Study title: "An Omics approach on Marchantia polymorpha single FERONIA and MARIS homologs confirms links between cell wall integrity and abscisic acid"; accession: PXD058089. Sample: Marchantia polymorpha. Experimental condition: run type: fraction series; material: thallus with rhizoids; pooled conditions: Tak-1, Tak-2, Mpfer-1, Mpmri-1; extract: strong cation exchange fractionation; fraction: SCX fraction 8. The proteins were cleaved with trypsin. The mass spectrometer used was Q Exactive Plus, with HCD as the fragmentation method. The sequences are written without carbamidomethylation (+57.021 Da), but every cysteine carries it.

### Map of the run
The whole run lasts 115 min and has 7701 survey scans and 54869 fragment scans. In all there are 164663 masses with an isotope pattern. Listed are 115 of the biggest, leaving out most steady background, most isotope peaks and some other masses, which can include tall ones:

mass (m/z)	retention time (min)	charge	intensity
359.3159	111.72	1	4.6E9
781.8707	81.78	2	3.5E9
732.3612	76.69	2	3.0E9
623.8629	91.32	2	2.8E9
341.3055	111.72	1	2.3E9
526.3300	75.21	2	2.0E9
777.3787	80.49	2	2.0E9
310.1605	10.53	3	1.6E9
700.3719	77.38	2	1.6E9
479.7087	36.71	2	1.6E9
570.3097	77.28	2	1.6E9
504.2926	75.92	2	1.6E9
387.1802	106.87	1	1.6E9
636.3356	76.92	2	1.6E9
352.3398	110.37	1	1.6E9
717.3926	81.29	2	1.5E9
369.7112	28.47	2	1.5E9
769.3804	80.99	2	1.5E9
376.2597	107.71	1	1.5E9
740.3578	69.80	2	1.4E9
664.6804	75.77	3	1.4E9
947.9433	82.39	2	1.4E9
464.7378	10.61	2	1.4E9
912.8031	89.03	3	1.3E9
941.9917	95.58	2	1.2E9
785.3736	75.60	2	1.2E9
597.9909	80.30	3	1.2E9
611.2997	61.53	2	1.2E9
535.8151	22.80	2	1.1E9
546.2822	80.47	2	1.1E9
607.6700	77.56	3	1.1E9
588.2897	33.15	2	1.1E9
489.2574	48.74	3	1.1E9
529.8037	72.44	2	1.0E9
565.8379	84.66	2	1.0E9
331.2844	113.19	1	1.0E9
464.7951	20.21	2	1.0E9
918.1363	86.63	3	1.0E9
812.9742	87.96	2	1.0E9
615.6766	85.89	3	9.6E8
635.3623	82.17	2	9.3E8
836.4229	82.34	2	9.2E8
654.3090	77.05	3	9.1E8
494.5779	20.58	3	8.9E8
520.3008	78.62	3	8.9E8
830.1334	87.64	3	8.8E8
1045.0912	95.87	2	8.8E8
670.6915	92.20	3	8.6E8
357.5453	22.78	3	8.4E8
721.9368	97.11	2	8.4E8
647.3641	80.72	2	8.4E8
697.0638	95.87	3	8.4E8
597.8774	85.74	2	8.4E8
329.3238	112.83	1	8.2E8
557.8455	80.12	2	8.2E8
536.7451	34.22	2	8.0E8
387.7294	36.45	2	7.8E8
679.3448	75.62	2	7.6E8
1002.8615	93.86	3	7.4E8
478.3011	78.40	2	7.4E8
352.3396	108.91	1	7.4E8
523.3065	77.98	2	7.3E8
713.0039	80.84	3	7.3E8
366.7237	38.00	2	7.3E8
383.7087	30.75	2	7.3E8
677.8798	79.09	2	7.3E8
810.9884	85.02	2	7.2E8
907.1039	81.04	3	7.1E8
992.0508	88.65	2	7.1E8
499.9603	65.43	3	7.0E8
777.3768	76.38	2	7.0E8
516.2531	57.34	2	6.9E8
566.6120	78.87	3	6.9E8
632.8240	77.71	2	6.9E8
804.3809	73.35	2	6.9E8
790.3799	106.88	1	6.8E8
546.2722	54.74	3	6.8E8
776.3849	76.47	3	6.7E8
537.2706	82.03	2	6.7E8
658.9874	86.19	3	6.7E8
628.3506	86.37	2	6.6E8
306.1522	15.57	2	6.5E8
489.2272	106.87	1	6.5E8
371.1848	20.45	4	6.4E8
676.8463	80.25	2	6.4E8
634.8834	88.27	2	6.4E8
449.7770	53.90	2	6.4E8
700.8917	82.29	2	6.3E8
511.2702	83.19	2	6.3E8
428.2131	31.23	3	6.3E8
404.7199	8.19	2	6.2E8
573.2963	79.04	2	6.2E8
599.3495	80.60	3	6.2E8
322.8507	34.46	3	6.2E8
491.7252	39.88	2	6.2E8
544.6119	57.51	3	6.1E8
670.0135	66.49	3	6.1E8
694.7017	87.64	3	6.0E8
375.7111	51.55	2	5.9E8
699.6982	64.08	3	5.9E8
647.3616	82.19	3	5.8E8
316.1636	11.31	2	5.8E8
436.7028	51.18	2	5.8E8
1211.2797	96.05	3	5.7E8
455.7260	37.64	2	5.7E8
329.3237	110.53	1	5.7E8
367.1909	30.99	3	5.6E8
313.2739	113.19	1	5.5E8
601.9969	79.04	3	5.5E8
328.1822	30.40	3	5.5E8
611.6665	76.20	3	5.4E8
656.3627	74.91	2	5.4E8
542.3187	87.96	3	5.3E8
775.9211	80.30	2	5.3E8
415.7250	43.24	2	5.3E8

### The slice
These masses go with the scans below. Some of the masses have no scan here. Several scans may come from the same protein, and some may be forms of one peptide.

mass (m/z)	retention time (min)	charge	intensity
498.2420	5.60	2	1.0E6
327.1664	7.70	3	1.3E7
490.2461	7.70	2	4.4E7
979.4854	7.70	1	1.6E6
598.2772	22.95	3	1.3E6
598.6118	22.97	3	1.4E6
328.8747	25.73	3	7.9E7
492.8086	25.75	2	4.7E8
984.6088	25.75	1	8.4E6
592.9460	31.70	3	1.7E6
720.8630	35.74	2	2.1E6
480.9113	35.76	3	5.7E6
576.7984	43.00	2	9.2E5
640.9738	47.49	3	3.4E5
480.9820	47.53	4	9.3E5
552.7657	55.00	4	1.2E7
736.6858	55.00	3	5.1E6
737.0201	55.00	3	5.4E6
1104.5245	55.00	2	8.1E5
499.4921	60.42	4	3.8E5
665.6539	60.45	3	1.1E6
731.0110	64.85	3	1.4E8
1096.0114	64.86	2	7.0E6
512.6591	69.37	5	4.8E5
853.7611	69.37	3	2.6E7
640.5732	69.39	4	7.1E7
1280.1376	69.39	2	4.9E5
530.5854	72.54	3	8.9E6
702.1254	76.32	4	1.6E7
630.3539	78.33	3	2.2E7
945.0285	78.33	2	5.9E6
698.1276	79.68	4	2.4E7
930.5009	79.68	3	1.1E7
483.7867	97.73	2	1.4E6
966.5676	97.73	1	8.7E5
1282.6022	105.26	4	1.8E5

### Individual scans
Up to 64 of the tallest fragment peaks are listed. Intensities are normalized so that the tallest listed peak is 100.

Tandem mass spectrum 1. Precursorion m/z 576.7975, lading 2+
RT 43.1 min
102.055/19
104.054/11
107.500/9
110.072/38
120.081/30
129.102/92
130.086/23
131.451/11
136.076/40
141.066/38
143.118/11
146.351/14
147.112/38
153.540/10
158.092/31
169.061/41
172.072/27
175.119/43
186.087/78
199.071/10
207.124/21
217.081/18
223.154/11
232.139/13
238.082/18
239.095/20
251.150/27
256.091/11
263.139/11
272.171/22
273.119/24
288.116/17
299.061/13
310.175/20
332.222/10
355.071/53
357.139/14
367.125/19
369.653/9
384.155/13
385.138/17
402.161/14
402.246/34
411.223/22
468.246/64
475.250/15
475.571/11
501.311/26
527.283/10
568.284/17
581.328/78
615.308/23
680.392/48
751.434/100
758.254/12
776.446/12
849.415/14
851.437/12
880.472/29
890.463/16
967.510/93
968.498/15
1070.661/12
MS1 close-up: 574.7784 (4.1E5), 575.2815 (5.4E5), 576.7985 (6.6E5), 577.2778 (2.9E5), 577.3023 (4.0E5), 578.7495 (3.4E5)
Proposed peptide: ANSEAVLGTYK (prob. 0.99)
Assignments: [(751.434, "y7"), (967.510, "y9"), (129.102, "y1-H2O"), (581.328, "y5"), (186.087, "b2"), (468.246, "y4"), (680.392, "y6"), (169.061, "b2-NH3"), (136.076, "immonium Y"), (147.112, "y1"), (158.092, "a2"), (880.472, "y8"), (273.119, "b3"), (130.086, "y1-NH3"), (411.223, "y3"), (310.175, "y2"), (102.055, "immonium E"), (217.081, "int SE"), (385.138, "b4-NH3"), (288.116, "int SEA"), (568.284, "parent-NH3++"), (475.250, "y9-H2O++"), (402.161, "b4"), (384.155, "b4-H2O"), (256.091, "b3-NH3"), (199.071, "int SE-H2O")]

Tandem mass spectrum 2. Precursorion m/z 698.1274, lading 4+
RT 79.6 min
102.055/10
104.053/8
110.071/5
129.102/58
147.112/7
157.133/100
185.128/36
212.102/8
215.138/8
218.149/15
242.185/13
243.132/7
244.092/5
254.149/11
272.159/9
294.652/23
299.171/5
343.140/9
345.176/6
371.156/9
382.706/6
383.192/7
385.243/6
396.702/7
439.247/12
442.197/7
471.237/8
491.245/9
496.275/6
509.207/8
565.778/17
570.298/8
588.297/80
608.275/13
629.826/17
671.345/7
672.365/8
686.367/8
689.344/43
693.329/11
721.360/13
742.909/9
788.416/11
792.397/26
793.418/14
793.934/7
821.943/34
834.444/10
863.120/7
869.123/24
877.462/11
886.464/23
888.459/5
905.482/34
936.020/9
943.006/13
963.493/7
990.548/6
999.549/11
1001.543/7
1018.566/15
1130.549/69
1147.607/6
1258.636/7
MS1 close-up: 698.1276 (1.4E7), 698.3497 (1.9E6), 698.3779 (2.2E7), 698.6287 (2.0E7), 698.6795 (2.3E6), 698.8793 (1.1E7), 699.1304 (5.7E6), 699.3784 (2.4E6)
Proposed peptide: ALNEQHVLLEGTLLKPNMVTPGSEAK (prob. 0.99)
Assignments: [(157.133, "a2"), (588.297, "y6"), (1130.549, "y11"), (129.102, "y1-H2O"), (689.344, "y7"), (185.128, "b2"), (821.943, "y16++"), (905.482, "b8"), (792.397, "b7"), (869.123, "y24+++"), (294.652, "y6++"), (886.464, "y17++"), (565.778, "y11++"), (629.826, "y12++"), (218.149, "y2"), (1018.566, "b9"), (943.006, "y18++"), (242.185, "int LK"), (254.149, "int GTL-H2O"), (999.549, "y19++"), (693.329, "b6"), (788.416, "y8"), (877.462, "y17-H2O++"), (102.055, "immonium E"), (371.156, "int PGSE"), (491.245, "y5"), (343.140, "int PNM"), (936.020, "b17++"), (272.159, "int GTL"), (742.909, "y14++"), (104.053, "immonium M"), (215.138, "int TL"), (686.367, "y13++"), (471.237, "int KPNM"), (509.207, "int NEQH"), (212.102, "int PN"), (1001.543, "b18++"), (396.702, "b7++"), (147.112, "y1"), (1258.636, "y12"), (243.132, "int LE"), (345.176, "y7++"), (1147.607, "b10"), (385.243, "int GTLL"), (990.548, "y19-H2O++"), (244.092, "int NE"), (299.171, "b3"), (110.071, "immonium H"), (888.459, "b8-NH3")]

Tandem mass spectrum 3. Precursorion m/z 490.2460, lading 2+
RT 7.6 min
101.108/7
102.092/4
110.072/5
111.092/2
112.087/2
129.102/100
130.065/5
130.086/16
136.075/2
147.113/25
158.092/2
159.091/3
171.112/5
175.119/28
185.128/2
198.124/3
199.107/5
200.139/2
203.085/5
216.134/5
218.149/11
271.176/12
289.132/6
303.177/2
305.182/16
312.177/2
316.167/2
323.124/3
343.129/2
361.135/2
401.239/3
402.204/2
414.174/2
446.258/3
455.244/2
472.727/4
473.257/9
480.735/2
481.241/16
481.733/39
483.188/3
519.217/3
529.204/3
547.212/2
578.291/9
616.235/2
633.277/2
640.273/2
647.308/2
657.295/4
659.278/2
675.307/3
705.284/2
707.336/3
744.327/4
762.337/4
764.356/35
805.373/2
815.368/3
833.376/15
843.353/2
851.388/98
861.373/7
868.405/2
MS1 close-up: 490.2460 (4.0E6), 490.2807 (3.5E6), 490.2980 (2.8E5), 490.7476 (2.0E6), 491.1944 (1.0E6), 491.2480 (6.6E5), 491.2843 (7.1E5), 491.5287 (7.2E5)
Proposed peptide: KSGESWSAK (prob. 0.99)
Assignments: [(129.102, "y1-H2O"), (851.388, "y8"), (481.733, "parent-NH3++"), (764.356, "y7"), (147.113, "y1"), (305.182, "y3"), (481.241, "parent-H2O++"), (130.086, "y1-NH3"), (833.376, "b8"), (218.149, "y2"), (578.291, "y5"), (101.108, "a1"), (199.107, "b2-NH3"), (216.134, "b2"), (744.327, "b7-H2O"), (657.295, "b6-H2O"), (762.337, "b7"), (198.124, "b2-H2O"), (815.368, "b8-H2O"), (675.307, "b6"), (707.336, "y6"), (159.091, "immonium W"), (200.139, "y2-H2O"), (361.135, "int SGES")]

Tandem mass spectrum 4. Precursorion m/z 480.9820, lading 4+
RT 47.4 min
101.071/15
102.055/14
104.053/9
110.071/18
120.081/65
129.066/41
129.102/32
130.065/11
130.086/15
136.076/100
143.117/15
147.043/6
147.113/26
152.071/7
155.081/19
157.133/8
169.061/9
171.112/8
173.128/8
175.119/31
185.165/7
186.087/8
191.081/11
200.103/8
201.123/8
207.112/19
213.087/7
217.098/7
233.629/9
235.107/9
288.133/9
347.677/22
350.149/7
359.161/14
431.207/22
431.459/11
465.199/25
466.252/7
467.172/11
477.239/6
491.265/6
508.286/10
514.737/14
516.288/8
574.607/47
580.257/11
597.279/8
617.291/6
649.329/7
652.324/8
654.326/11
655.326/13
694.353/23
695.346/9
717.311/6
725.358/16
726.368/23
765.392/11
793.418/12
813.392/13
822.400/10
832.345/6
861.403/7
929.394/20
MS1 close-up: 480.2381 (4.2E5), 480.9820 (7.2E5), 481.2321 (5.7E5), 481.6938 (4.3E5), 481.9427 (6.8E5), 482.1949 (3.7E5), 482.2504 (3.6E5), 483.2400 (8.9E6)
Proposed peptide: AGAPDRPVEVPDHLCCK (prob. 0.99)
Assignments: [(574.607, "y14+++"), (129.066, "b2"), (129.102, "y1-H2O"), (147.113, "y1"), (465.199, "y7++"), (694.353, "int PDRPVE"), (431.207, "y14++++"), (929.394, "y7"), (110.071, "immonium H"), (130.086, "y1-NH3"), (101.071, "a2"), (514.737, "y8++"), (359.161, "y5++"), (102.055, "immonium E"), (431.459, "y14++++ isotope"), (467.172, "y3"), (580.257, "y4"), (200.103, "b3"), (861.403, "y14++"), (832.345, "y6"), (717.311, "y5"), (617.291, "y16+++")]

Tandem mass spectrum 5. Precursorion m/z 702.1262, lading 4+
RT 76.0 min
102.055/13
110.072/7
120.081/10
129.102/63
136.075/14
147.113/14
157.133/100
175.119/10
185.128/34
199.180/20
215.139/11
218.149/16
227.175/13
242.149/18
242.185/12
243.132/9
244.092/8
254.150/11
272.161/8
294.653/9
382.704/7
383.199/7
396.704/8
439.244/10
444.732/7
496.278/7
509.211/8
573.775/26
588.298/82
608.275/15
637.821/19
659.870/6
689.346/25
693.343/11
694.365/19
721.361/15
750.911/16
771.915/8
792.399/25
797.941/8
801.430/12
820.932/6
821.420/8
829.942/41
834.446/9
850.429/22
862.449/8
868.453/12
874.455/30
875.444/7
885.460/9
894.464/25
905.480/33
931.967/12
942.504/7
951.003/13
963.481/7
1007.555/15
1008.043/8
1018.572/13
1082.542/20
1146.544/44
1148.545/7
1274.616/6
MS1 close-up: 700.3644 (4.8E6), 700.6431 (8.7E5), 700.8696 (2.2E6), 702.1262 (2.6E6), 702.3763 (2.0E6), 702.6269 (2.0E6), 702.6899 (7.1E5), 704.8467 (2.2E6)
Against scan 2, this peptide measures about 16.00 Da heavier. Recurring here: that scan's b7++, b8, b9, y1, y2, y6, y6++ and y7. Moved by the same mass, divided by the ion's charge: scan 2's y11 to 1146.544, y11++ to 573.775, y12++ to 637.821, y13++ to 694.365, y14++ to 750.911.
Proposed peptide: ALNEQHVLLEGTLLKPNM(ox)VTPGSEAK (prob. 0.99)
Assignments: [(157.133, "a2"), (588.298, "y6"), (129.102, "y1-H2O"), (1146.544, "y11"), (829.942, "y16++"), (185.128, "b2"), (905.480, "b8"), (874.455, "y24+++"), (573.775, "y11++"), (689.346, "y7"), (792.399, "b7"), (894.464, "y17++"), (1082.542, "y11-CH4SO"), (199.180, "int LL-CO"), (694.365, "y13++"), (637.821, "y12++"), (218.149, "y2"), (750.911, "y14++"), (1007.555, "y19++"), (147.113, "y1"), (102.055, "immonium E"), (951.003, "y18++"), (1018.572, "b9"), (227.175, "int LL"), (801.430, "y15++"), (242.185, "int LK"), (215.139, "int TL"), (254.150, "int GTL-H2O"), (243.132, "int LE"), (294.653, "y6++"), (885.460, "y17-H2O++"), (244.092, "int NE"), (509.211, "int NEQH"), (797.941, "y16-CH4SO++"), (396.704, "b7++"), (272.161, "int GTL"), (821.420, "y16-NH3++"), (110.072, "immonium H"), (444.732, "b8-NH3++"), (820.932, "y16-H2O++")]

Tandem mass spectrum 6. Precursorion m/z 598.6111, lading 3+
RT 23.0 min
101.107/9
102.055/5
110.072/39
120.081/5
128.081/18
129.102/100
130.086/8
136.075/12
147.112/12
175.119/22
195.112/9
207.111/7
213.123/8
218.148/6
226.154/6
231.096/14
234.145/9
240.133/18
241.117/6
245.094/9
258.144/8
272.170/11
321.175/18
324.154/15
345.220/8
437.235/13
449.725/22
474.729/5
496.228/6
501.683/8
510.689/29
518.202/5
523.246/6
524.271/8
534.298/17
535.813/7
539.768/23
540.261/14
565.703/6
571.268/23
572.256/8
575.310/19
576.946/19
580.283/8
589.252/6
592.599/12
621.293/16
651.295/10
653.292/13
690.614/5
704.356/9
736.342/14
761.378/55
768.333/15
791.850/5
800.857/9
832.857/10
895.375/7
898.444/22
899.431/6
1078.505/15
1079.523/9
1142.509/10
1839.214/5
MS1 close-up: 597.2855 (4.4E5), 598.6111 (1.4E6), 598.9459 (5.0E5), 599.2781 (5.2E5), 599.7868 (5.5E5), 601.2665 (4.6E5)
Proposed peptide: KETEYPM(ox)HGETEAVR at M+1 (prob. 0.95)
Assignments: [(761.378, "y7"), (110.072, "immonium H"), (175.119, "y1"), (449.725, "y8++"), (898.444, "y8"), (575.310, "y5"), (240.133, "b2-H2O"), (621.293, "y11-CH4SO++"), (768.333, "y13++"), (736.342, "y13-CH4SO++"), (653.292, "y11++"), (136.075, "immonium Y"), (592.599, "parent-NH3+++"), (651.295, "b5"), (832.857, "y14++"), (1142.509, "y10"), (800.857, "b14-H2O++"), (101.107, "a1"), (704.356, "y6"), (258.144, "b2"), (345.220, "y3"), (895.375, "b7"), (523.246, "y9++"), (241.117, "b2-NH3"), (102.055, "immonium E")]

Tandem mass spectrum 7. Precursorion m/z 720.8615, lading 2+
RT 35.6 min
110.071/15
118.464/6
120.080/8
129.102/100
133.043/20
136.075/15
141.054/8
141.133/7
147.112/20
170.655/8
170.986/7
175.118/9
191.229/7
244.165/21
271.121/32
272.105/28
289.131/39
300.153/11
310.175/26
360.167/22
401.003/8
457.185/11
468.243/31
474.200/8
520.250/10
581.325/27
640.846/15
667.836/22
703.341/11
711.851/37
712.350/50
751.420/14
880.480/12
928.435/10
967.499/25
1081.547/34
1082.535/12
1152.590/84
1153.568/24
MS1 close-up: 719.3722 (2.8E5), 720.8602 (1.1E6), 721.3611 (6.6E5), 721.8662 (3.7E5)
Relative to scan 1, this peptide measures about 288.13 Da heavier. Recurring here: that scan's y1, y2, y4, y5, y8 and y9.
Proposed peptide: CKANSEAVLGTYK (prob. 0.99)
Assignments: [(129.102, "y1-H2O"), (1152.590, "y11"), (712.350, "parent-NH3++"), (289.131, "b2"), (711.851, "parent-H2O++"), (1081.547, "y10"), (271.121, "b2-H2O"), (468.243, "y4"), (272.105, "b2-NH3"), (581.325, "y5"), (310.175, "y2"), (967.499, "y9"), (360.167, "b3"), (133.043, "a1"), (147.112, "y1"), (640.846, "y12++"), (136.075, "immonium Y"), (880.480, "y8"), (300.153, "int EAV"), (457.185, "b4-NH3")]

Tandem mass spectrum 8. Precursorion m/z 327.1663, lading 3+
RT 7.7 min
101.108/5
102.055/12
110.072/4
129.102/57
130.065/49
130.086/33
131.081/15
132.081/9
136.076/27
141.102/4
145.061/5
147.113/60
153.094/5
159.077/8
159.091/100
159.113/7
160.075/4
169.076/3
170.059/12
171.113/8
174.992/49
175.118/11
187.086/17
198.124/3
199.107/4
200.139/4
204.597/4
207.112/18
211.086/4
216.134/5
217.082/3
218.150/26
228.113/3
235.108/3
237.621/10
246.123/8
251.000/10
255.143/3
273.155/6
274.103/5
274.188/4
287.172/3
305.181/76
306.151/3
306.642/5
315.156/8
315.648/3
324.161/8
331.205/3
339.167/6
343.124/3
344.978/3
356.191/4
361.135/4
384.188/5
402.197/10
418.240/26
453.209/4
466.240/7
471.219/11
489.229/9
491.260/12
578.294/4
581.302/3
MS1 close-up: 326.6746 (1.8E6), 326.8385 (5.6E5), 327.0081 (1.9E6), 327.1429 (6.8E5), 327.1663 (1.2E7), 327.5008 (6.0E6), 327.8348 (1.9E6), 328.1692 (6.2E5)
Same neutral mass as scan 3, at another charge and at about the same time. Recurring here: that scan's b2, y1, y2, y3 and y5.
Proposed peptide: KSGESWSAK (prob. 0.99)
Assignments: [(159.091, "immonium W"), (305.181, "y3"), (147.113, "y1"), (129.102, "y1-H2O"), (130.086, "y1-NH3"), (218.150, "y2"), (131.081, "int SA-CO"), (491.260, "y4"), (102.055, "immonium E"), (471.219, "b5-H2O"), (237.621, "y4-NH3++"), (402.197, "b4"), (489.229, "b5"), (159.077, "int SA"), (273.155, "b3"), (384.188, "b4-H2O"), (274.103, "int SGE"), (216.134, "b2"), (145.061, "int SG"), (101.108, "a1"), (153.094, "y3++"), (361.135, "int SGES"), (200.139, "y2-H2O"), (578.294, "y5"), (199.107, "b2-NH3"), (198.124, "b2-H2O"), (217.082, "int ES"), (287.172, "y3-H2O"), (255.143, "b3-H2O")]

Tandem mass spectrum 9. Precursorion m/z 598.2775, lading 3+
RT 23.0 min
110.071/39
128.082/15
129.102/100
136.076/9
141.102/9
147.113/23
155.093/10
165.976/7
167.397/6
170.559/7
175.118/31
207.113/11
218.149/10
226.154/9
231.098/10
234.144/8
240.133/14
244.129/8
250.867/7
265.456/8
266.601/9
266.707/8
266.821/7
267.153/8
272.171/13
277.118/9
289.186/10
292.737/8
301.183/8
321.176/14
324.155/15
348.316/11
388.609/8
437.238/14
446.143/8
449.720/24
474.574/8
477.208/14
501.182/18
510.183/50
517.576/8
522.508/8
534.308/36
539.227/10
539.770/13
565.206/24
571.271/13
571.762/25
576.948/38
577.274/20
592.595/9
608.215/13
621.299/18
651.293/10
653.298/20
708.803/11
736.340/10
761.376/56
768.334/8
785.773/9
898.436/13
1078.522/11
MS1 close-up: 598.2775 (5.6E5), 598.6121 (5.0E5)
Proposed peptide: KETEYPM(ox)HGETEAVR (prob. 0.90)
Assignments: [(761.376, "y7"), (110.071, "immonium H"), (175.118, "y1"), (571.762, "y10++"), (449.720, "y8++"), (653.298, "y11++"), (621.299, "y11-CH4SO++"), (240.133, "b2-H2O"), (898.436, "y8"), (1078.522, "y10-CH4SO"), (708.803, "y12-H2O++"), (736.340, "y13-CH4SO++"), (651.293, "b5"), (592.595, "parent-NH3+++"), (136.076, "immonium Y"), (768.334, "y13++")]

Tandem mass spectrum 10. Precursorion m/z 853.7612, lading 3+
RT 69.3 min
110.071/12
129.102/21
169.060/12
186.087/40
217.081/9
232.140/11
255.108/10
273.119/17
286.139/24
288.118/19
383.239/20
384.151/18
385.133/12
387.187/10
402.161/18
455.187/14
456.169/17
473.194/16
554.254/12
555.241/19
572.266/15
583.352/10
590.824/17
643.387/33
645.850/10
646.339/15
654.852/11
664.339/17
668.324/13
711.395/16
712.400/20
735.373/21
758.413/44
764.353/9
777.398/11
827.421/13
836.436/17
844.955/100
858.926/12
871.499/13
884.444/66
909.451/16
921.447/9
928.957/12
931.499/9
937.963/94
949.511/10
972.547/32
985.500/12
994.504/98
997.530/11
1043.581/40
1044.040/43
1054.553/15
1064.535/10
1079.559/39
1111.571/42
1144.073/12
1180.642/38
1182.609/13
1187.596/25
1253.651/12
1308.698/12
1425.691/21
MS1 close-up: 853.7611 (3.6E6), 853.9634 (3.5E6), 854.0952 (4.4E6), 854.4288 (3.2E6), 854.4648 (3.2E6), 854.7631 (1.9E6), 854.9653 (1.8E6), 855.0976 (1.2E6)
Compared with scan 1, the neutral mass is about 1406.68 Da heavier. Shared peaks include scan 1's b2, b3 and b4.
Proposed peptide: ANSEAVLGTYKGDAAGGLGDESLHVK (prob. 0.99)
Assignments: [(994.504, "y20++"), (937.963, "y19++"), (884.444, "y8"), (1044.040, "y21++"), (1111.571, "y11"), (186.087, "b2"), (1079.559, "y22++"), (1187.596, "y24++"), (286.139, "int LGD"), (1425.691, "y15"), (129.102, "y1-H2O"), (712.400, "y6"), (383.239, "y3"), (555.241, "b6-NH3"), (288.118, "int SEA"), (384.151, "b4-H2O"), (402.161, "b4"), (456.169, "b5-NH3"), (273.119, "b3"), (909.451, "y18++"), (473.194, "b5"), (572.266, "b6"), (1054.553, "y10"), (455.187, "b5-H2O"), (1182.609, "y12"), (668.324, "b7-NH3"), (827.421, "y7"), (928.957, "y19-H2O++"), (169.060, "b2-NH3"), (858.926, "y17++"), (554.254, "b6-H2O"), (385.133, "b4-NH3"), (1144.073, "y23++"), (985.500, "y20-H2O++"), (110.071, "immonium H"), (1253.651, "y13"), (777.398, "y16++"), (997.530, "y9"), (387.187, "int SEAV"), (255.108, "b3-H2O"), (583.352, "y5"), (217.081, "int SE")]

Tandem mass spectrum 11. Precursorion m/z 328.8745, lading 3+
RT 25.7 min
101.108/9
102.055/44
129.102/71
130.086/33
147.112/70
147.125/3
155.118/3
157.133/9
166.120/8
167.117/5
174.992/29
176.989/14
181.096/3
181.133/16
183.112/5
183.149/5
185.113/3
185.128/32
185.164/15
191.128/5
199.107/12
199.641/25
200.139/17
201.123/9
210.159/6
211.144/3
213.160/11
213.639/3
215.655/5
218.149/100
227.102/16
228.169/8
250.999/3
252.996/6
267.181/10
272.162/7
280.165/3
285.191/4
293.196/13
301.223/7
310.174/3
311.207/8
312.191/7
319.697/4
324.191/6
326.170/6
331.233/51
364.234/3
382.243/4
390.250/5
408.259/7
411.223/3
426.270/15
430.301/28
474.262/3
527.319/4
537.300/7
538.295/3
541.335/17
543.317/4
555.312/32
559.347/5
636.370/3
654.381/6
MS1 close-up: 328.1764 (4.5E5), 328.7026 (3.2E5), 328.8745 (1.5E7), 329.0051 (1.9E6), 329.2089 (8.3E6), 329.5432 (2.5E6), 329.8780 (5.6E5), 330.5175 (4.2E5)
Proposed peptide: KVTPEVIAK (prob. 0.99)
Assignments: [(218.149, "y2"), (129.102, "y1-H2O"), (147.112, "y1"), (331.233, "y3"), (102.055, "immonium E"), (130.086, "y1-NH3"), (555.312, "b5"), (185.128, "int IA"), (430.301, "y4"), (541.335, "y5-H2O"), (200.139, "y2-H2O"), (227.102, "int PE"), (426.270, "b4"), (185.164, "int VI-CO"), (199.107, "int TP"), (213.160, "int VI"), (101.108, "a1"), (201.123, "y2-NH3"), (157.133, "int IA-CO"), (228.169, "b2"), (166.120, "y3++"), (311.207, "b3-H2O"), (312.191, "b3-NH3"), (301.223, "a3"), (408.259, "b4-H2O"), (537.300, "b5-H2O"), (210.159, "b2-H2O"), (326.170, "int PEV"), (654.381, "b6"), (559.347, "y5"), (215.655, "y4++"), (527.319, "a5"), (319.697, "y6-H2O++"), (213.639, "b4++"), (211.144, "b2-NH3"), (636.370, "b6-H2O"), (181.096, "int TP-H2O")]

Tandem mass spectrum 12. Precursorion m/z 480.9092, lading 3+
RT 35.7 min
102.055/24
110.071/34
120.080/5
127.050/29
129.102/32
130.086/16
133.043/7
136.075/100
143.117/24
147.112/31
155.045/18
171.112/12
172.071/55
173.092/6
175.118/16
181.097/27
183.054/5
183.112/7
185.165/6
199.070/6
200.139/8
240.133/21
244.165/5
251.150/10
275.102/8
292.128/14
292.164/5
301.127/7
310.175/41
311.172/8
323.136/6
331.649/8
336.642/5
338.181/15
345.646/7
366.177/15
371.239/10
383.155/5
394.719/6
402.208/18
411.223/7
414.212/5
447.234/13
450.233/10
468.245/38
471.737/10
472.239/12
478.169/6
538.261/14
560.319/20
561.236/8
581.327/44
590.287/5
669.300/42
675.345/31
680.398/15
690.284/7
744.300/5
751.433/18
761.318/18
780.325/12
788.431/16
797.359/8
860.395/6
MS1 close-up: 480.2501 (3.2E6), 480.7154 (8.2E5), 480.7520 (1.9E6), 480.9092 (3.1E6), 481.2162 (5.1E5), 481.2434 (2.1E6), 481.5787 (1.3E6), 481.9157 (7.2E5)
Same neutral mass as scan 7, at another charge and at about the same time. The peaks in common include scan 7's y1, y2, y4 and y5.
Proposed peptide: CKANSEAVLGTYK (prob. 0.99)
Assignments: [(136.075, "immonium Y"), (581.327, "y5"), (310.175, "y2"), (468.245, "y4"), (129.102, "y1-H2O"), (147.112, "y1"), (102.055, "immonium E"), (761.318, "b7"), (751.433, "y7"), (130.086, "y1-NH3"), (680.398, "y6"), (450.233, "y4-H2O"), (345.646, "b6++"), (411.223, "y3"), (133.043, "a1"), (690.284, "b6"), (860.395, "b8"), (744.300, "b7-NH3"), (336.642, "b6-H2O++"), (292.164, "y2-H2O")]
Likely also present: GNLDLHYK [z=2] - b2 172.071, y3 447.234, y4 560.319, y5 675.345, y6 788.431

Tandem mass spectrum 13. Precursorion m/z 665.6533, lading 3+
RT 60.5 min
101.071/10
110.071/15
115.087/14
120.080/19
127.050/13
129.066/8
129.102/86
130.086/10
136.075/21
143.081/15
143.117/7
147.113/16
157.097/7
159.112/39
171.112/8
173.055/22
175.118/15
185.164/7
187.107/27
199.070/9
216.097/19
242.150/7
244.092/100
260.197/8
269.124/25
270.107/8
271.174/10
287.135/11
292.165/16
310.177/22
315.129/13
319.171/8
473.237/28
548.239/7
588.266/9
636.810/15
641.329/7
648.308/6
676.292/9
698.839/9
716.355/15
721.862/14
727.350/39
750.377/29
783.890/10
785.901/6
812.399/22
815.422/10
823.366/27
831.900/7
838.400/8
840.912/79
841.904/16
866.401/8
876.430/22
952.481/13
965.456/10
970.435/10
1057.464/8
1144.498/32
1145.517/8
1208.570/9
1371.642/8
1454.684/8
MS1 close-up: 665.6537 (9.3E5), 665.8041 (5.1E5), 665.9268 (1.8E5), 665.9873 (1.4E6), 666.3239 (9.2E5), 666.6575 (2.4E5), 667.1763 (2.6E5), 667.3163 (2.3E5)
Proposed peptide: GDAAGGLGDESLHVKDYKY (prob. 0.99)
Assignments: [(244.092, "b3"), (840.912, "y15++"), (727.350, "y12++"), (473.237, "y3"), (310.177, "y2"), (173.055, "b2"), (812.399, "y14++"), (876.430, "y16++"), (136.075, "immonium Y"), (216.097, "a3"), (292.165, "y2-H2O"), (143.081, "int AA"), (716.355, "y5"), (110.071, "immonium H"), (115.087, "int AA-CO"), (952.481, "y7"), (315.129, "b4"), (287.135, "a4"), (101.071, "int AG-CO"), (783.890, "y13++"), (815.422, "y6"), (588.266, "y4"), (698.839, "y11++"), (171.112, "int GL"), (129.066, "int AG"), (831.900, "y15-H2O++"), (143.117, "int GL-CO"), (641.329, "y10++")]
Likely also present: SVSSFFQNDGSR [z=2] - y1 175.118, b2 187.107, y3 319.171, y5 548.239, y7 823.366, y8 970.435, y9 1057.464, y10 1144.498

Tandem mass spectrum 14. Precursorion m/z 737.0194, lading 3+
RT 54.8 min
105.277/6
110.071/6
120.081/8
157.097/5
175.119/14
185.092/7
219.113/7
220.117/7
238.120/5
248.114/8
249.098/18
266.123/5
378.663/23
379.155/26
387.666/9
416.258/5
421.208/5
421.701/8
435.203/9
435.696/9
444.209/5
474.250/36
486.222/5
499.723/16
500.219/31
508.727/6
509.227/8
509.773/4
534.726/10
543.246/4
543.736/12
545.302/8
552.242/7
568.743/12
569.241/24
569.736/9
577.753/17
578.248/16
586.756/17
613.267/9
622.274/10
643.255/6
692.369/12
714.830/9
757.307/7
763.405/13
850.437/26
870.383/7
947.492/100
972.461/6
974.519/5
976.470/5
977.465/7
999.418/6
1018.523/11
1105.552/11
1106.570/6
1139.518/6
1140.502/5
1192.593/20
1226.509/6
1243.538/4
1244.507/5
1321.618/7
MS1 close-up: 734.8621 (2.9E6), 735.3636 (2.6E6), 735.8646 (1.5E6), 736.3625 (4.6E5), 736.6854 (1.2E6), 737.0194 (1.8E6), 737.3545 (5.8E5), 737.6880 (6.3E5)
Proposed peptide: QHAGEHNLESSAPSAFELQR at M+1 (prob. 0.99)
Assignments: [(947.492, "y8"), (474.250, "y8++"), (500.219, "b9-NH3++"), (850.437, "y7"), (379.155, "b7-NH3++"), (378.663, "b7-H2O++"), (1192.593, "y11"), (249.098, "b2-NH3"), (586.756, "b11-H2O++"), (499.723, "b9-H2O++"), (175.119, "y1"), (763.405, "y6"), (692.369, "y5"), (543.736, "b10-NH3++"), (1105.552, "y10"), (1018.523, "y9"), (622.274, "b12-H2O++"), (435.696, "b8-NH3++"), (435.203, "b8-H2O++"), (387.666, "b7++"), (248.114, "b2-H2O"), (545.302, "y4"), (120.081, "immonium F"), (509.227, "b9++ isotope"), (1321.618, "y12"), (552.242, "b10++"), (219.113, "int AF"), (185.092, "int PS"), (870.383, "b8-NH3"), (757.307, "b7-NH3"), (508.727, "b9++"), (110.071, "immonium H"), (643.255, "b6-NH3"), (999.418, "b9-NH3"), (416.258, "y3"), (266.123, "b2"), (444.209, "b8++"), (157.097, "int PS-CO"), (1244.507, "b12-NH3"), (543.246, "b10-H2O++"), (1243.538, "b12-H2O"), (509.773, "y9++")]

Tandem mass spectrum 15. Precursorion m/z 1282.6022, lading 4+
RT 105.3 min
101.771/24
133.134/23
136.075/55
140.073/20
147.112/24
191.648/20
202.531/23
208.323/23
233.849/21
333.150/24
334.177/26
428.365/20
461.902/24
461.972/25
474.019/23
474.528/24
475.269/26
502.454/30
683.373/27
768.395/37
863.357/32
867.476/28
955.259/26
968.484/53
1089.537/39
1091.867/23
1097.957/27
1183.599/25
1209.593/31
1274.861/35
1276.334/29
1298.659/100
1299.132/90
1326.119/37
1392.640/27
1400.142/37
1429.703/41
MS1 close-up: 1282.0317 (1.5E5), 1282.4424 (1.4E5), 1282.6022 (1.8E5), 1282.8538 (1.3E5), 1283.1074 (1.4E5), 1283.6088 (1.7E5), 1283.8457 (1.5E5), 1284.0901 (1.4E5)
Proposed peptide: no reliable match

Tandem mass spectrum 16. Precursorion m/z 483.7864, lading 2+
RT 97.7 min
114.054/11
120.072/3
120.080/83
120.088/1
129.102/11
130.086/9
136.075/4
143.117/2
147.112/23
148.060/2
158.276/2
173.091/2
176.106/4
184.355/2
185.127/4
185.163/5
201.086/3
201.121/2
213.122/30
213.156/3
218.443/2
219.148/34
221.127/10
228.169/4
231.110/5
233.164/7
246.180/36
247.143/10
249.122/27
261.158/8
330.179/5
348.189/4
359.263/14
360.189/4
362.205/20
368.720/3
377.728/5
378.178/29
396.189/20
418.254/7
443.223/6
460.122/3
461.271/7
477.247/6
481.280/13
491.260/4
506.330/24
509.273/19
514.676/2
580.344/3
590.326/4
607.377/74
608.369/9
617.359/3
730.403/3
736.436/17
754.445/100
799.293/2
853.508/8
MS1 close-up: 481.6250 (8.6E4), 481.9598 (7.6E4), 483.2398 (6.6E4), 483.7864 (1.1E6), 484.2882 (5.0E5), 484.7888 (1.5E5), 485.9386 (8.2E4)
Proposed peptide: (ac)-AVFTFIVK (prob. 0.99)
Assignments: [(754.445, "y6"), (120.080, "immonium F"), (607.377, "y5"), (246.180, "y2"), (219.148, "int VF-CO"), (213.122, "b2"), (378.178, "int FTF-H2O"), (249.122, "int FT"), (506.330, "y4"), (147.112, "y1"), (396.189, "int FTF"), (362.205, "int TFI"), (509.273, "int FTFI"), (736.436, "y6-H2O"), (359.263, "y3"), (114.054, "b1"), (129.102, "y1-H2O"), (247.143, "int VF"), (221.127, "int FT-CO"), (130.086, "y1-NH3"), (853.508, "y7"), (261.158, "int FI"), (233.164, "int FI-CO"), (461.271, "int TFIV"), (418.254, "y7-H2O++"), (443.223, "b4-H2O"), (231.110, "int FT-H2O"), (377.728, "y6++"), (330.179, "int VFT-H2O"), (185.127, "a2"), (360.189, "b3"), (348.189, "int VFT"), (228.169, "y2-H2O"), (368.720, "y6-H2O++")]

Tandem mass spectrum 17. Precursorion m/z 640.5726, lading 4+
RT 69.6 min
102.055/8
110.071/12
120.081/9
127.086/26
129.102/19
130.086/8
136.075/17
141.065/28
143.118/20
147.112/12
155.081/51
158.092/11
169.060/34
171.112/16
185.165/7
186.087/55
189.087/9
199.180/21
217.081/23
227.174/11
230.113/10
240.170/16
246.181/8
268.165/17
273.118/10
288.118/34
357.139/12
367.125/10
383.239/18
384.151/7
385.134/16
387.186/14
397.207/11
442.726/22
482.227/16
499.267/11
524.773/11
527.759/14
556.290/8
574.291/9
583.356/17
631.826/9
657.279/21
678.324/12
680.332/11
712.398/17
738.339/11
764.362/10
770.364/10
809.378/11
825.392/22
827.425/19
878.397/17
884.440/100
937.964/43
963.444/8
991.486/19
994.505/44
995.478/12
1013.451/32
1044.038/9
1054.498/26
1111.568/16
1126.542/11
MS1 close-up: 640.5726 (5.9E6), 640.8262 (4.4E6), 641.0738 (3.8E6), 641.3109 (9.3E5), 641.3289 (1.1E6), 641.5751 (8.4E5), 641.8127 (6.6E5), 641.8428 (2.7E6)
The same neutral mass as scan 10, at another charge and at about the same time. Shared peaks include scan 10's y5, y6, y7, y8, y11, y19++, y20++ and y21++.
Proposed peptide: ANSEAVLGTYKGDAAGGLGDESLHVK (prob. 0.99)
Assignments: [(884.440, "y8"), (186.087, "b2"), (994.505, "y20++"), (937.964, "y19++"), (169.060, "b2-NH3"), (288.118, "int SEA"), (217.081, "int SE"), (442.726, "y8++"), (143.118, "int AV-CO"), (827.425, "y7"), (129.102, "y1-H2O"), (383.239, "y3"), (712.398, "y6"), (583.356, "y5"), (136.075, "immonium Y"), (385.134, "b4-NH3"), (171.112, "int AV"), (1111.568, "y11"), (387.186, "int SEAV"), (147.112, "y1"), (110.071, "immonium H"), (680.332, "b14-H2O++"), (158.092, "a2"), (499.267, "y9++"), (273.118, "b3"), (1044.038, "y21++"), (189.087, "int SE-CO"), (130.086, "y1-NH3"), (246.181, "y2"), (556.290, "y11++"), (102.055, "immonium E"), (384.151, "b4-H2O")]

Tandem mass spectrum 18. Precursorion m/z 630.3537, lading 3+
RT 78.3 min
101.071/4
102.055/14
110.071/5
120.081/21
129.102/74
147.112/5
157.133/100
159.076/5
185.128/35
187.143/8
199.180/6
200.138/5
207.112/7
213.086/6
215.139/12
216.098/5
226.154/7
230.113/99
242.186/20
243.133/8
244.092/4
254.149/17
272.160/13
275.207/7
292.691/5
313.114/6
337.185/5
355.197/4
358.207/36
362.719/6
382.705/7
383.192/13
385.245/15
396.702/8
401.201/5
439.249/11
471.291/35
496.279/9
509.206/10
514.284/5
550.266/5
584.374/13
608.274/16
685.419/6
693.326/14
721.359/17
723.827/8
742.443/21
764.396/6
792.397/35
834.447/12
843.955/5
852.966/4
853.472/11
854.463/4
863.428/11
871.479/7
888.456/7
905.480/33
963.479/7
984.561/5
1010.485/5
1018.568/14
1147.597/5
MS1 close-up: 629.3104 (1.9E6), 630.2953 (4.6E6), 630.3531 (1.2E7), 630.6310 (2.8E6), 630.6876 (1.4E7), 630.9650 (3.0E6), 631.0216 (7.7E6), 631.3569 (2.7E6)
Relative to scan 2, the neutral mass is about 900.44 Da lighter. Recurring here: that scan's b2, b6, b7, b7++, b8, b9 and b10. Moved by the same mass, divided by the ion's charge: that scan's y11 to 230.113 (y2 here), y14++ to 292.691 (y5++ here).
Proposed peptide: ALNEQHVLLEGTLLKPN (prob. 0.99)
Assignments: [(157.133, "a2"), (230.113, "y2"), (358.207, "y3"), (471.291, "y4"), (185.128, "b2"), (792.397, "b7"), (905.480, "b8"), (742.443, "y7"), (242.186, "int LK"), (254.149, "int GTL-H2O"), (385.245, "int GTLL"), (1018.568, "b9"), (693.326, "b6"), (102.055, "immonium E"), (272.160, "int GTL"), (584.374, "y5"), (215.139, "int TL"), (853.472, "y8-H2O"), (509.206, "int NEQH"), (396.702, "b7++"), (243.133, "int LE"), (187.143, "int TL-CO"), (888.456, "b8-NH3"), (226.154, "int KP"), (871.479, "y8"), (213.086, "y2-NH3"), (362.719, "y7-H2O++"), (685.419, "y6"), (1147.597, "b10"), (110.071, "immonium H"), (984.561, "y9"), (216.098, "int NE-CO"), (292.691, "y5++"), (401.201, "int LEGT"), (843.955, "y15-H2O++"), (159.076, "int GT"), (852.966, "y15++"), (854.463, "y8-NH3"), (101.071, "immonium Q"), (244.092, "int NE")]

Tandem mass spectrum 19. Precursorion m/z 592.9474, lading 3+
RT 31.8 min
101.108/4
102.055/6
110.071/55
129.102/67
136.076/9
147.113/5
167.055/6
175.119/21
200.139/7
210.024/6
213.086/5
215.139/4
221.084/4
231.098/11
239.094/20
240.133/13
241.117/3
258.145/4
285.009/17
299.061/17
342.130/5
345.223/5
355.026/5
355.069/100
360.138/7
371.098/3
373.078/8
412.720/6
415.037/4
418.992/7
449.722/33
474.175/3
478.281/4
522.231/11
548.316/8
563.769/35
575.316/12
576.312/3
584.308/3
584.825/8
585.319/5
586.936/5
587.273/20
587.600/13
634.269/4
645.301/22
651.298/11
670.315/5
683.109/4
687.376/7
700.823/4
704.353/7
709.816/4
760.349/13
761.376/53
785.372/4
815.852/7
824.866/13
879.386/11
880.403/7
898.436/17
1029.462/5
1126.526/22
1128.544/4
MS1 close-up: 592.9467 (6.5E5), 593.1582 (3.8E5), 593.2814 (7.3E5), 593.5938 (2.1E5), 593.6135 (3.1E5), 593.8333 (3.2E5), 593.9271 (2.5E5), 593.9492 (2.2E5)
Relative to scan 9, this peptide measures about 15.99 Da lighter. Shared peaks include scan 9's b5, y1, y7, y8 and y8++. Shifted by that mass, divided by the ion's charge: scan 9's y10++ to 563.769, y11++ to 645.301, y13++ to 760.349.
Proposed peptide: KETEYPMHGETEAVR (prob. 0.99)
Assignments: [(110.071, "immonium H"), (761.376, "y7"), (563.769, "y10++"), (449.722, "y8++"), (645.301, "y11++"), (1126.526, "y10"), (175.119, "y1"), (587.273, "parent-NH3+++"), (898.436, "y8"), (760.349, "y13++"), (240.133, "b2-H2O"), (824.866, "y14++"), (575.316, "y5"), (231.098, "int ET"), (879.386, "b7"), (651.298, "b5"), (136.076, "immonium Y"), (815.852, "y14-H2O++"), (360.138, "int ETE"), (704.353, "y6"), (102.055, "immonium E"), (345.223, "y3"), (213.086, "int ET-H2O"), (342.130, "int ETE-H2O"), (586.936, "parent-H2O+++"), (101.108, "a1"), (634.269, "b5-NH3"), (700.823, "y12-H2O++"), (709.816, "y12++"), (258.145, "b2"), (241.117, "b2-NH3")]

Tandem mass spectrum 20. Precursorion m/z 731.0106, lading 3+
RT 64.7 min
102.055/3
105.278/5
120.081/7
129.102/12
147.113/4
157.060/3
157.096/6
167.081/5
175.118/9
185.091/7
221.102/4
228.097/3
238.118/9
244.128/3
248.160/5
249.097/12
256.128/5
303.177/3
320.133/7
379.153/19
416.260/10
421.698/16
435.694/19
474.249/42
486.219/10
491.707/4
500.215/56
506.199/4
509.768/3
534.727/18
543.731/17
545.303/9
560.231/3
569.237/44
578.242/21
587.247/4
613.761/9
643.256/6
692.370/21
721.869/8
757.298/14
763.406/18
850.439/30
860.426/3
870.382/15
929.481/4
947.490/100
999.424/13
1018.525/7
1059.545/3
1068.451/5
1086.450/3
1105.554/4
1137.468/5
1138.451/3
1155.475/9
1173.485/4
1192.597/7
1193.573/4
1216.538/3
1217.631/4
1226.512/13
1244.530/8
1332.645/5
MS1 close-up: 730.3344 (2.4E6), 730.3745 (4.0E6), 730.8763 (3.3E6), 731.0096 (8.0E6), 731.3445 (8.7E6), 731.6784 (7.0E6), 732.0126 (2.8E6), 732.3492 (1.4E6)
Proposed peptide: (pyro)-QHAGEHNLESSAPSAFELQR (prob. 0.99)
Assignments: [(947.490, "y8"), (500.215, "b9++"), (474.249, "y8++"), (850.439, "y7"), (692.370, "y5"), (578.242, "b11-H2O++"), (435.694, "b8++"), (379.153, "b7++"), (763.406, "y6"), (534.727, "b10-H2O++"), (543.731, "b10++"), (870.382, "b8"), (757.298, "b7"), (999.424, "b9"), (1226.512, "b12-H2O"), (249.097, "b2"), (416.260, "y3"), (545.303, "y4"), (238.118, "int SAP-H2O"), (1155.475, "b11-H2O"), (175.118, "y1"), (613.761, "b12-H2O++"), (1244.530, "b12"), (1192.597, "y11"), (185.091, "int PS"), (320.133, "b3"), (1018.525, "y9"), (120.081, "immonium F"), (157.096, "int PS-CO"), (643.256, "b6"), (1068.451, "b10-H2O"), (167.081, "int PS-H2O"), (256.128, "int SAP"), (221.102, "a2"), (506.199, "b5"), (491.707, "b9-NH3++"), (929.481, "y8-H2O"), (1173.485, "b11"), (587.247, "b11++"), (1105.554, "y10"), (509.768, "y9++"), (1086.450, "b10"), (102.055, "immonium E"), (303.177, "y2")]

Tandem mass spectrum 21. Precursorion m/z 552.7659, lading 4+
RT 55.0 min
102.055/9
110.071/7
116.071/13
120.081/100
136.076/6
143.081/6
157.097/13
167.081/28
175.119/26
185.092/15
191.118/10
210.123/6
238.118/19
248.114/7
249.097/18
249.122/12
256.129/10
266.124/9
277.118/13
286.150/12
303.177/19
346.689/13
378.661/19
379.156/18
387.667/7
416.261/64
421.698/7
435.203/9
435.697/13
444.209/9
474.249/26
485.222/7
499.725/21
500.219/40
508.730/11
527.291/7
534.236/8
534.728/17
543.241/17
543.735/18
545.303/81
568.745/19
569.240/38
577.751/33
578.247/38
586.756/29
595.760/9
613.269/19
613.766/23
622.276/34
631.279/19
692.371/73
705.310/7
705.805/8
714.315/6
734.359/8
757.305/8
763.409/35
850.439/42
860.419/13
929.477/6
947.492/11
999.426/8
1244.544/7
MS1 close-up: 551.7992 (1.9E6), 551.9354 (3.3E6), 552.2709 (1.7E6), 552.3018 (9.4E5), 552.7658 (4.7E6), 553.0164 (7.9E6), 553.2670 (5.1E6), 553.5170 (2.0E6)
Against scan 20, this peptide measures about 17.02 Da heavier. Shared peaks include scan 20's y2, y3, y4, y5, y6, y7, y8 and y8++. Moved by the same mass, divided by the ion's charge: scan 20's b2 to 266.124, b7++ to 387.667, b8++ to 444.209, b9++ to 508.730, b11++ to 595.760.
Proposed peptide: QHAGEHNLESSAPSAFELQR (prob. 0.99)
Assignments: [(120.081, "immonium F"), (545.303, "y4"), (692.371, "y5"), (416.261, "y3"), (850.439, "y7"), (500.219, "b9-NH3++"), (763.409, "y6"), (622.276, "b12-H2O++"), (586.756, "b11-H2O++"), (167.081, "int PS-H2O"), (175.119, "y1"), (474.249, "y8++"), (499.725, "b9-H2O++"), (631.279, "b12++"), (303.177, "y2"), (378.661, "b7-H2O++"), (238.118, "int SAP-H2O"), (379.156, "b7-NH3++"), (249.097, "b2-NH3"), (543.735, "b10-NH3++"), (543.241, "b10-H2O++"), (185.092, "int PS"), (157.097, "int PS-CO"), (435.697, "b8-NH3++"), (346.689, "y5++"), (277.118, "int FE"), (249.122, "int FE-CO"), (286.150, "y2-NH3"), (508.730, "b9++"), (947.492, "y8"), (256.129, "int SAP"), (444.209, "b8++"), (595.760, "b11++"), (266.124, "b2"), (102.055, "immonium E"), (435.203, "b8-H2O++"), (999.426, "b9-NH3"), (757.305, "b7-NH3"), (387.667, "b7++"), (527.291, "y4-H2O"), (248.114, "b2-H2O"), (110.071, "immonium H"), (929.477, "y8-H2O"), (714.315, "b14-H2O++")]

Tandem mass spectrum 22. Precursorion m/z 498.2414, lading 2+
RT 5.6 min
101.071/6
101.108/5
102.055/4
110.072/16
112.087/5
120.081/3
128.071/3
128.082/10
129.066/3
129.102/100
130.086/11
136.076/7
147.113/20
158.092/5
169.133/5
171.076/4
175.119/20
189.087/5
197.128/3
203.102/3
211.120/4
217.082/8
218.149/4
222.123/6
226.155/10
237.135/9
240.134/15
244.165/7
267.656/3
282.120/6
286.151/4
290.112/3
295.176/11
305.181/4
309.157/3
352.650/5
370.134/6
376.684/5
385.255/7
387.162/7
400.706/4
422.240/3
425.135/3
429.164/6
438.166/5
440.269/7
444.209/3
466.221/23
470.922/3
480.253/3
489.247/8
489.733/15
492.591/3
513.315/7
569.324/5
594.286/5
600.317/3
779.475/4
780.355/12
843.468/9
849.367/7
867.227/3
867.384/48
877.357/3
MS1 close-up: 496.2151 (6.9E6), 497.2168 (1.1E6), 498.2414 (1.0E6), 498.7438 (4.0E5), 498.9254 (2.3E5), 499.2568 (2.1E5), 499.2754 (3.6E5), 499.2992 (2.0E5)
Relative to scan 3, this peptide measures about 15.99 Da heavier. The peaks in common include that scan's y1, y2 and y3. Shifted by that mass: scan 3's b8 to 849.367, y5 to 594.286, y7 to 780.355, y8 to 867.384.
Proposed peptide: KSGESW(ox)SAK (prob. 0.75)
Assignments: [(129.102, "y1-H2O"), (867.384, "y8"), (147.113, "y1"), (489.733, "parent-NH3++"), (780.355, "y7"), (130.086, "y1-NH3"), (489.247, "y4-H2O"), (849.367, "b8"), (101.108, "a1"), (594.286, "y5"), (305.181, "y3"), (102.055, "immonium E"), (218.149, "y2")]

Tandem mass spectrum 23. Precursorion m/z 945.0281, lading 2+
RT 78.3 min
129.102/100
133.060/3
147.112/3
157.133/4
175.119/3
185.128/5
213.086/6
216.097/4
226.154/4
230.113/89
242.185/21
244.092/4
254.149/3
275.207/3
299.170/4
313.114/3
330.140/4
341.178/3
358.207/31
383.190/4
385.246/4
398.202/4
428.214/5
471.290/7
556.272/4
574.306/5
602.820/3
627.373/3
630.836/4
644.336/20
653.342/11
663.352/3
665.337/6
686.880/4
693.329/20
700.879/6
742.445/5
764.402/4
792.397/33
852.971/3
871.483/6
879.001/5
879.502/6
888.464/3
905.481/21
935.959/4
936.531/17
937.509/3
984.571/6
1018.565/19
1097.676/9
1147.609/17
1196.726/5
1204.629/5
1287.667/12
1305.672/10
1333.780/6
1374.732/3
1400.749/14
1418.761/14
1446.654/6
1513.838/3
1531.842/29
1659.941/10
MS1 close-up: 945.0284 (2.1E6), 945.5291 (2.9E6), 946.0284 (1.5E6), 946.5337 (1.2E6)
The same neutral mass as scan 18, in a different charge state and at about the same time. The peaks in common include that scan's b10, y2, y3, y4, y7, y8, y9 and y15++.
Proposed peptide: ALNEQHVLLEGTLLKPN (prob. 0.99)
Assignments: [(230.113, "y2"), (792.397, "b7"), (358.207, "y3"), (1531.842, "b14"), (242.185, "int LK"), (905.481, "b8"), (644.336, "b12-H2O++"), (693.329, "b6"), (1018.565, "b9"), (1147.609, "b10"), (1400.749, "b13-H2O"), (1418.761, "b13"), (1287.667, "b12-H2O"), (653.342, "b12++"), (1305.672, "b12"), (1659.941, "b15"), (471.290, "y4"), (665.337, "a6"), (879.502, "b16++ isotope"), (700.879, "b13-H2O++"), (984.571, "y9"), (213.086, "y2-NH3"), (1333.780, "y12"), (871.483, "y8"), (1204.629, "b11"), (1196.726, "y11"), (742.445, "y7"), (574.306, "b10++"), (879.001, "b16++"), (428.214, "b4"), (185.128, "b2"), (764.402, "a7"), (157.133, "a2"), (244.092, "int NE"), (226.154, "int KP"), (299.170, "b3"), (216.097, "int NE-CO"), (556.272, "b5"), (385.246, "int GTLL"), (602.820, "b11++"), (852.971, "y15++"), (341.178, "y3-NH3"), (888.464, "b8-NH3"), (1513.838, "b14-H2O"), (133.060, "y1")]

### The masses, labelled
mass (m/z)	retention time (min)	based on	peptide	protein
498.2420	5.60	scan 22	KSGESW(ox)SAK (uncertain)	60S acidic ribosomal protein P3 (A0A176WHU5), if the peptide is right
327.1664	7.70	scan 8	KSGESWSAK	60S acidic ribosomal protein P3 (A0A176WHU5)
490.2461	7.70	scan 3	KSGESWSAK	60S acidic ribosomal protein P3 (A0A176WHU5)
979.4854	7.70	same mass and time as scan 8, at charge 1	KSGESWSAK	60S acidic ribosomal protein P3 (A0A176WHU5)
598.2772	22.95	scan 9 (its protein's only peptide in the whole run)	KETEYPM(ox)HGETEAVR	XS domain-containing protein (A0AAF6ATX7) (rests on one peptide)
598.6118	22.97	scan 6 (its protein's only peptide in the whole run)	KETEYPM(ox)HGETEAVR at M+1	XS domain-containing protein (A0AAF6ATX7) (rests on one peptide)
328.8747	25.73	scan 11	KVTPEVIAK	Fructose-bisphosphate aldolase (A0A2R6X7T8)
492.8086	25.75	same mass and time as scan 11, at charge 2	KVTPEVIAK	Fructose-bisphosphate aldolase (A0A2R6X7T8)
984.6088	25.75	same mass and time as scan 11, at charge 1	KVTPEVIAK	Fructose-bisphosphate aldolase (A0A2R6X7T8)
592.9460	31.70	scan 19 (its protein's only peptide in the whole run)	KETEYPMHGETEAVR	XS domain-containing protein (A0AAF6ATX7) (rests on one peptide)
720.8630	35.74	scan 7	CKANSEAVLGTYK	Fructose-bisphosphate aldolase (A0A2R6X7T8)
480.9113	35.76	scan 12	CKANSEAVLGTYK	Fructose-bisphosphate aldolase (A0A2R6X7T8)
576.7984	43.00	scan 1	ANSEAVLGTYK	Fructose-bisphosphate aldolase (A0A2R6X7T8)
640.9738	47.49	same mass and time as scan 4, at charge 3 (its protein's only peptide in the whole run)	AGAPDRPVEVPDHLCCK	E3 ubiquitin-protein ligase CHIP (A0A176VNA1) (rests on one peptide)
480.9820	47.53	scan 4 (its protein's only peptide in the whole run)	AGAPDRPVEVPDHLCCK	E3 ubiquitin-protein ligase CHIP (A0A176VNA1) (rests on one peptide)
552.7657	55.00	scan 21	QHAGEHNLESSAPSAFELQR	60S acidic ribosomal protein P3 (A0A176WHU5)
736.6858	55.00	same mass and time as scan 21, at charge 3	QHAGEHNLESSAPSAFELQR	60S acidic ribosomal protein P3 (A0A176WHU5)
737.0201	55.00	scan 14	QHAGEHNLESSAPSAFELQR at M+1	60S acidic ribosomal protein P3 (A0A176WHU5)
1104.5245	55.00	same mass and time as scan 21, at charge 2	QHAGEHNLESSAPSAFELQR	60S acidic ribosomal protein P3 (A0A176WHU5)
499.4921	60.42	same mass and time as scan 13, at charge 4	GDAAGGLGDESLHVKDYKY	Fructose-bisphosphate aldolase (A0A2R6X7T8)
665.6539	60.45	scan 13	GDAAGGLGDESLHVKDYKY	Fructose-bisphosphate aldolase (A0A2R6X7T8)
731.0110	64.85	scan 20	(pyro)-QHAGEHNLESSAPSAFELQR	60S acidic ribosomal protein P3 (A0A176WHU5)
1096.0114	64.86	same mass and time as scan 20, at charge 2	(pyro)-QHAGEHNLESSAPSAFELQR	60S acidic ribosomal protein P3 (A0A176WHU5)
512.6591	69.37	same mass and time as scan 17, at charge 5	ANSEAVLGTYKGDAAGGLGDESLHVK	Fructose-bisphosphate aldolase (A0A2R6X7T8)
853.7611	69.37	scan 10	ANSEAVLGTYKGDAAGGLGDESLHVK	Fructose-bisphosphate aldolase (A0A2R6X7T8)
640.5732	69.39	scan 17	ANSEAVLGTYKGDAAGGLGDESLHVK	Fructose-bisphosphate aldolase (A0A2R6X7T8)
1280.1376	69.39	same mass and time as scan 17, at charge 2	ANSEAVLGTYKGDAAGGLGDESLHVK	Fructose-bisphosphate aldolase (A0A2R6X7T8)
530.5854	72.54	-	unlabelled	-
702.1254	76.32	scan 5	ALNEQHVLLEGTLLKPNM(ox)VTPGSEAK	Fructose-bisphosphate aldolase (A0A2R6X7T8)
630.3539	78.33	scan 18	ALNEQHVLLEGTLLKPN	Fructose-bisphosphate aldolase (A0A2R6X7T8)
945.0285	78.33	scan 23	ALNEQHVLLEGTLLKPN	Fructose-bisphosphate aldolase (A0A2R6X7T8)
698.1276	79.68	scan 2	ALNEQHVLLEGTLLKPNMVTPGSEAK	Fructose-bisphosphate aldolase (A0A2R6X7T8)
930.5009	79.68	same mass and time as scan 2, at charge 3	ALNEQHVLLEGTLLKPNMVTPGSEAK	Fructose-bisphosphate aldolase (A0A2R6X7T8)
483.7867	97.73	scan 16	(ac)-AVFTFIVK	60S acidic ribosomal protein P3 (A0A176WHU5)
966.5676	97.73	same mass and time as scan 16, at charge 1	(ac)-AVFTFIVK	60S acidic ribosomal protein P3 (A0A176WHU5)
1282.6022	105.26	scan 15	unlabelled	-

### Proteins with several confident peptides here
- Scans 1, 2, 5, 7, 10, 11, 12, 13, 17, 18 and 23: 7 peptides of Fructose-bisphosphate aldolase (MARPO_0031s0128, A0A2R6X7T8). These scans cover residues 211-245 and 326-357 of its 357 residues.
- Scans 3, 8, 14, 16, 20 and 21: 3 peptides of 60S acidic ribosomal protein P3 (AXG93_2834s1060, A0A176WHU5). These scans cover residues 2-38 of its 123 residues. Scan 22 may belong here too.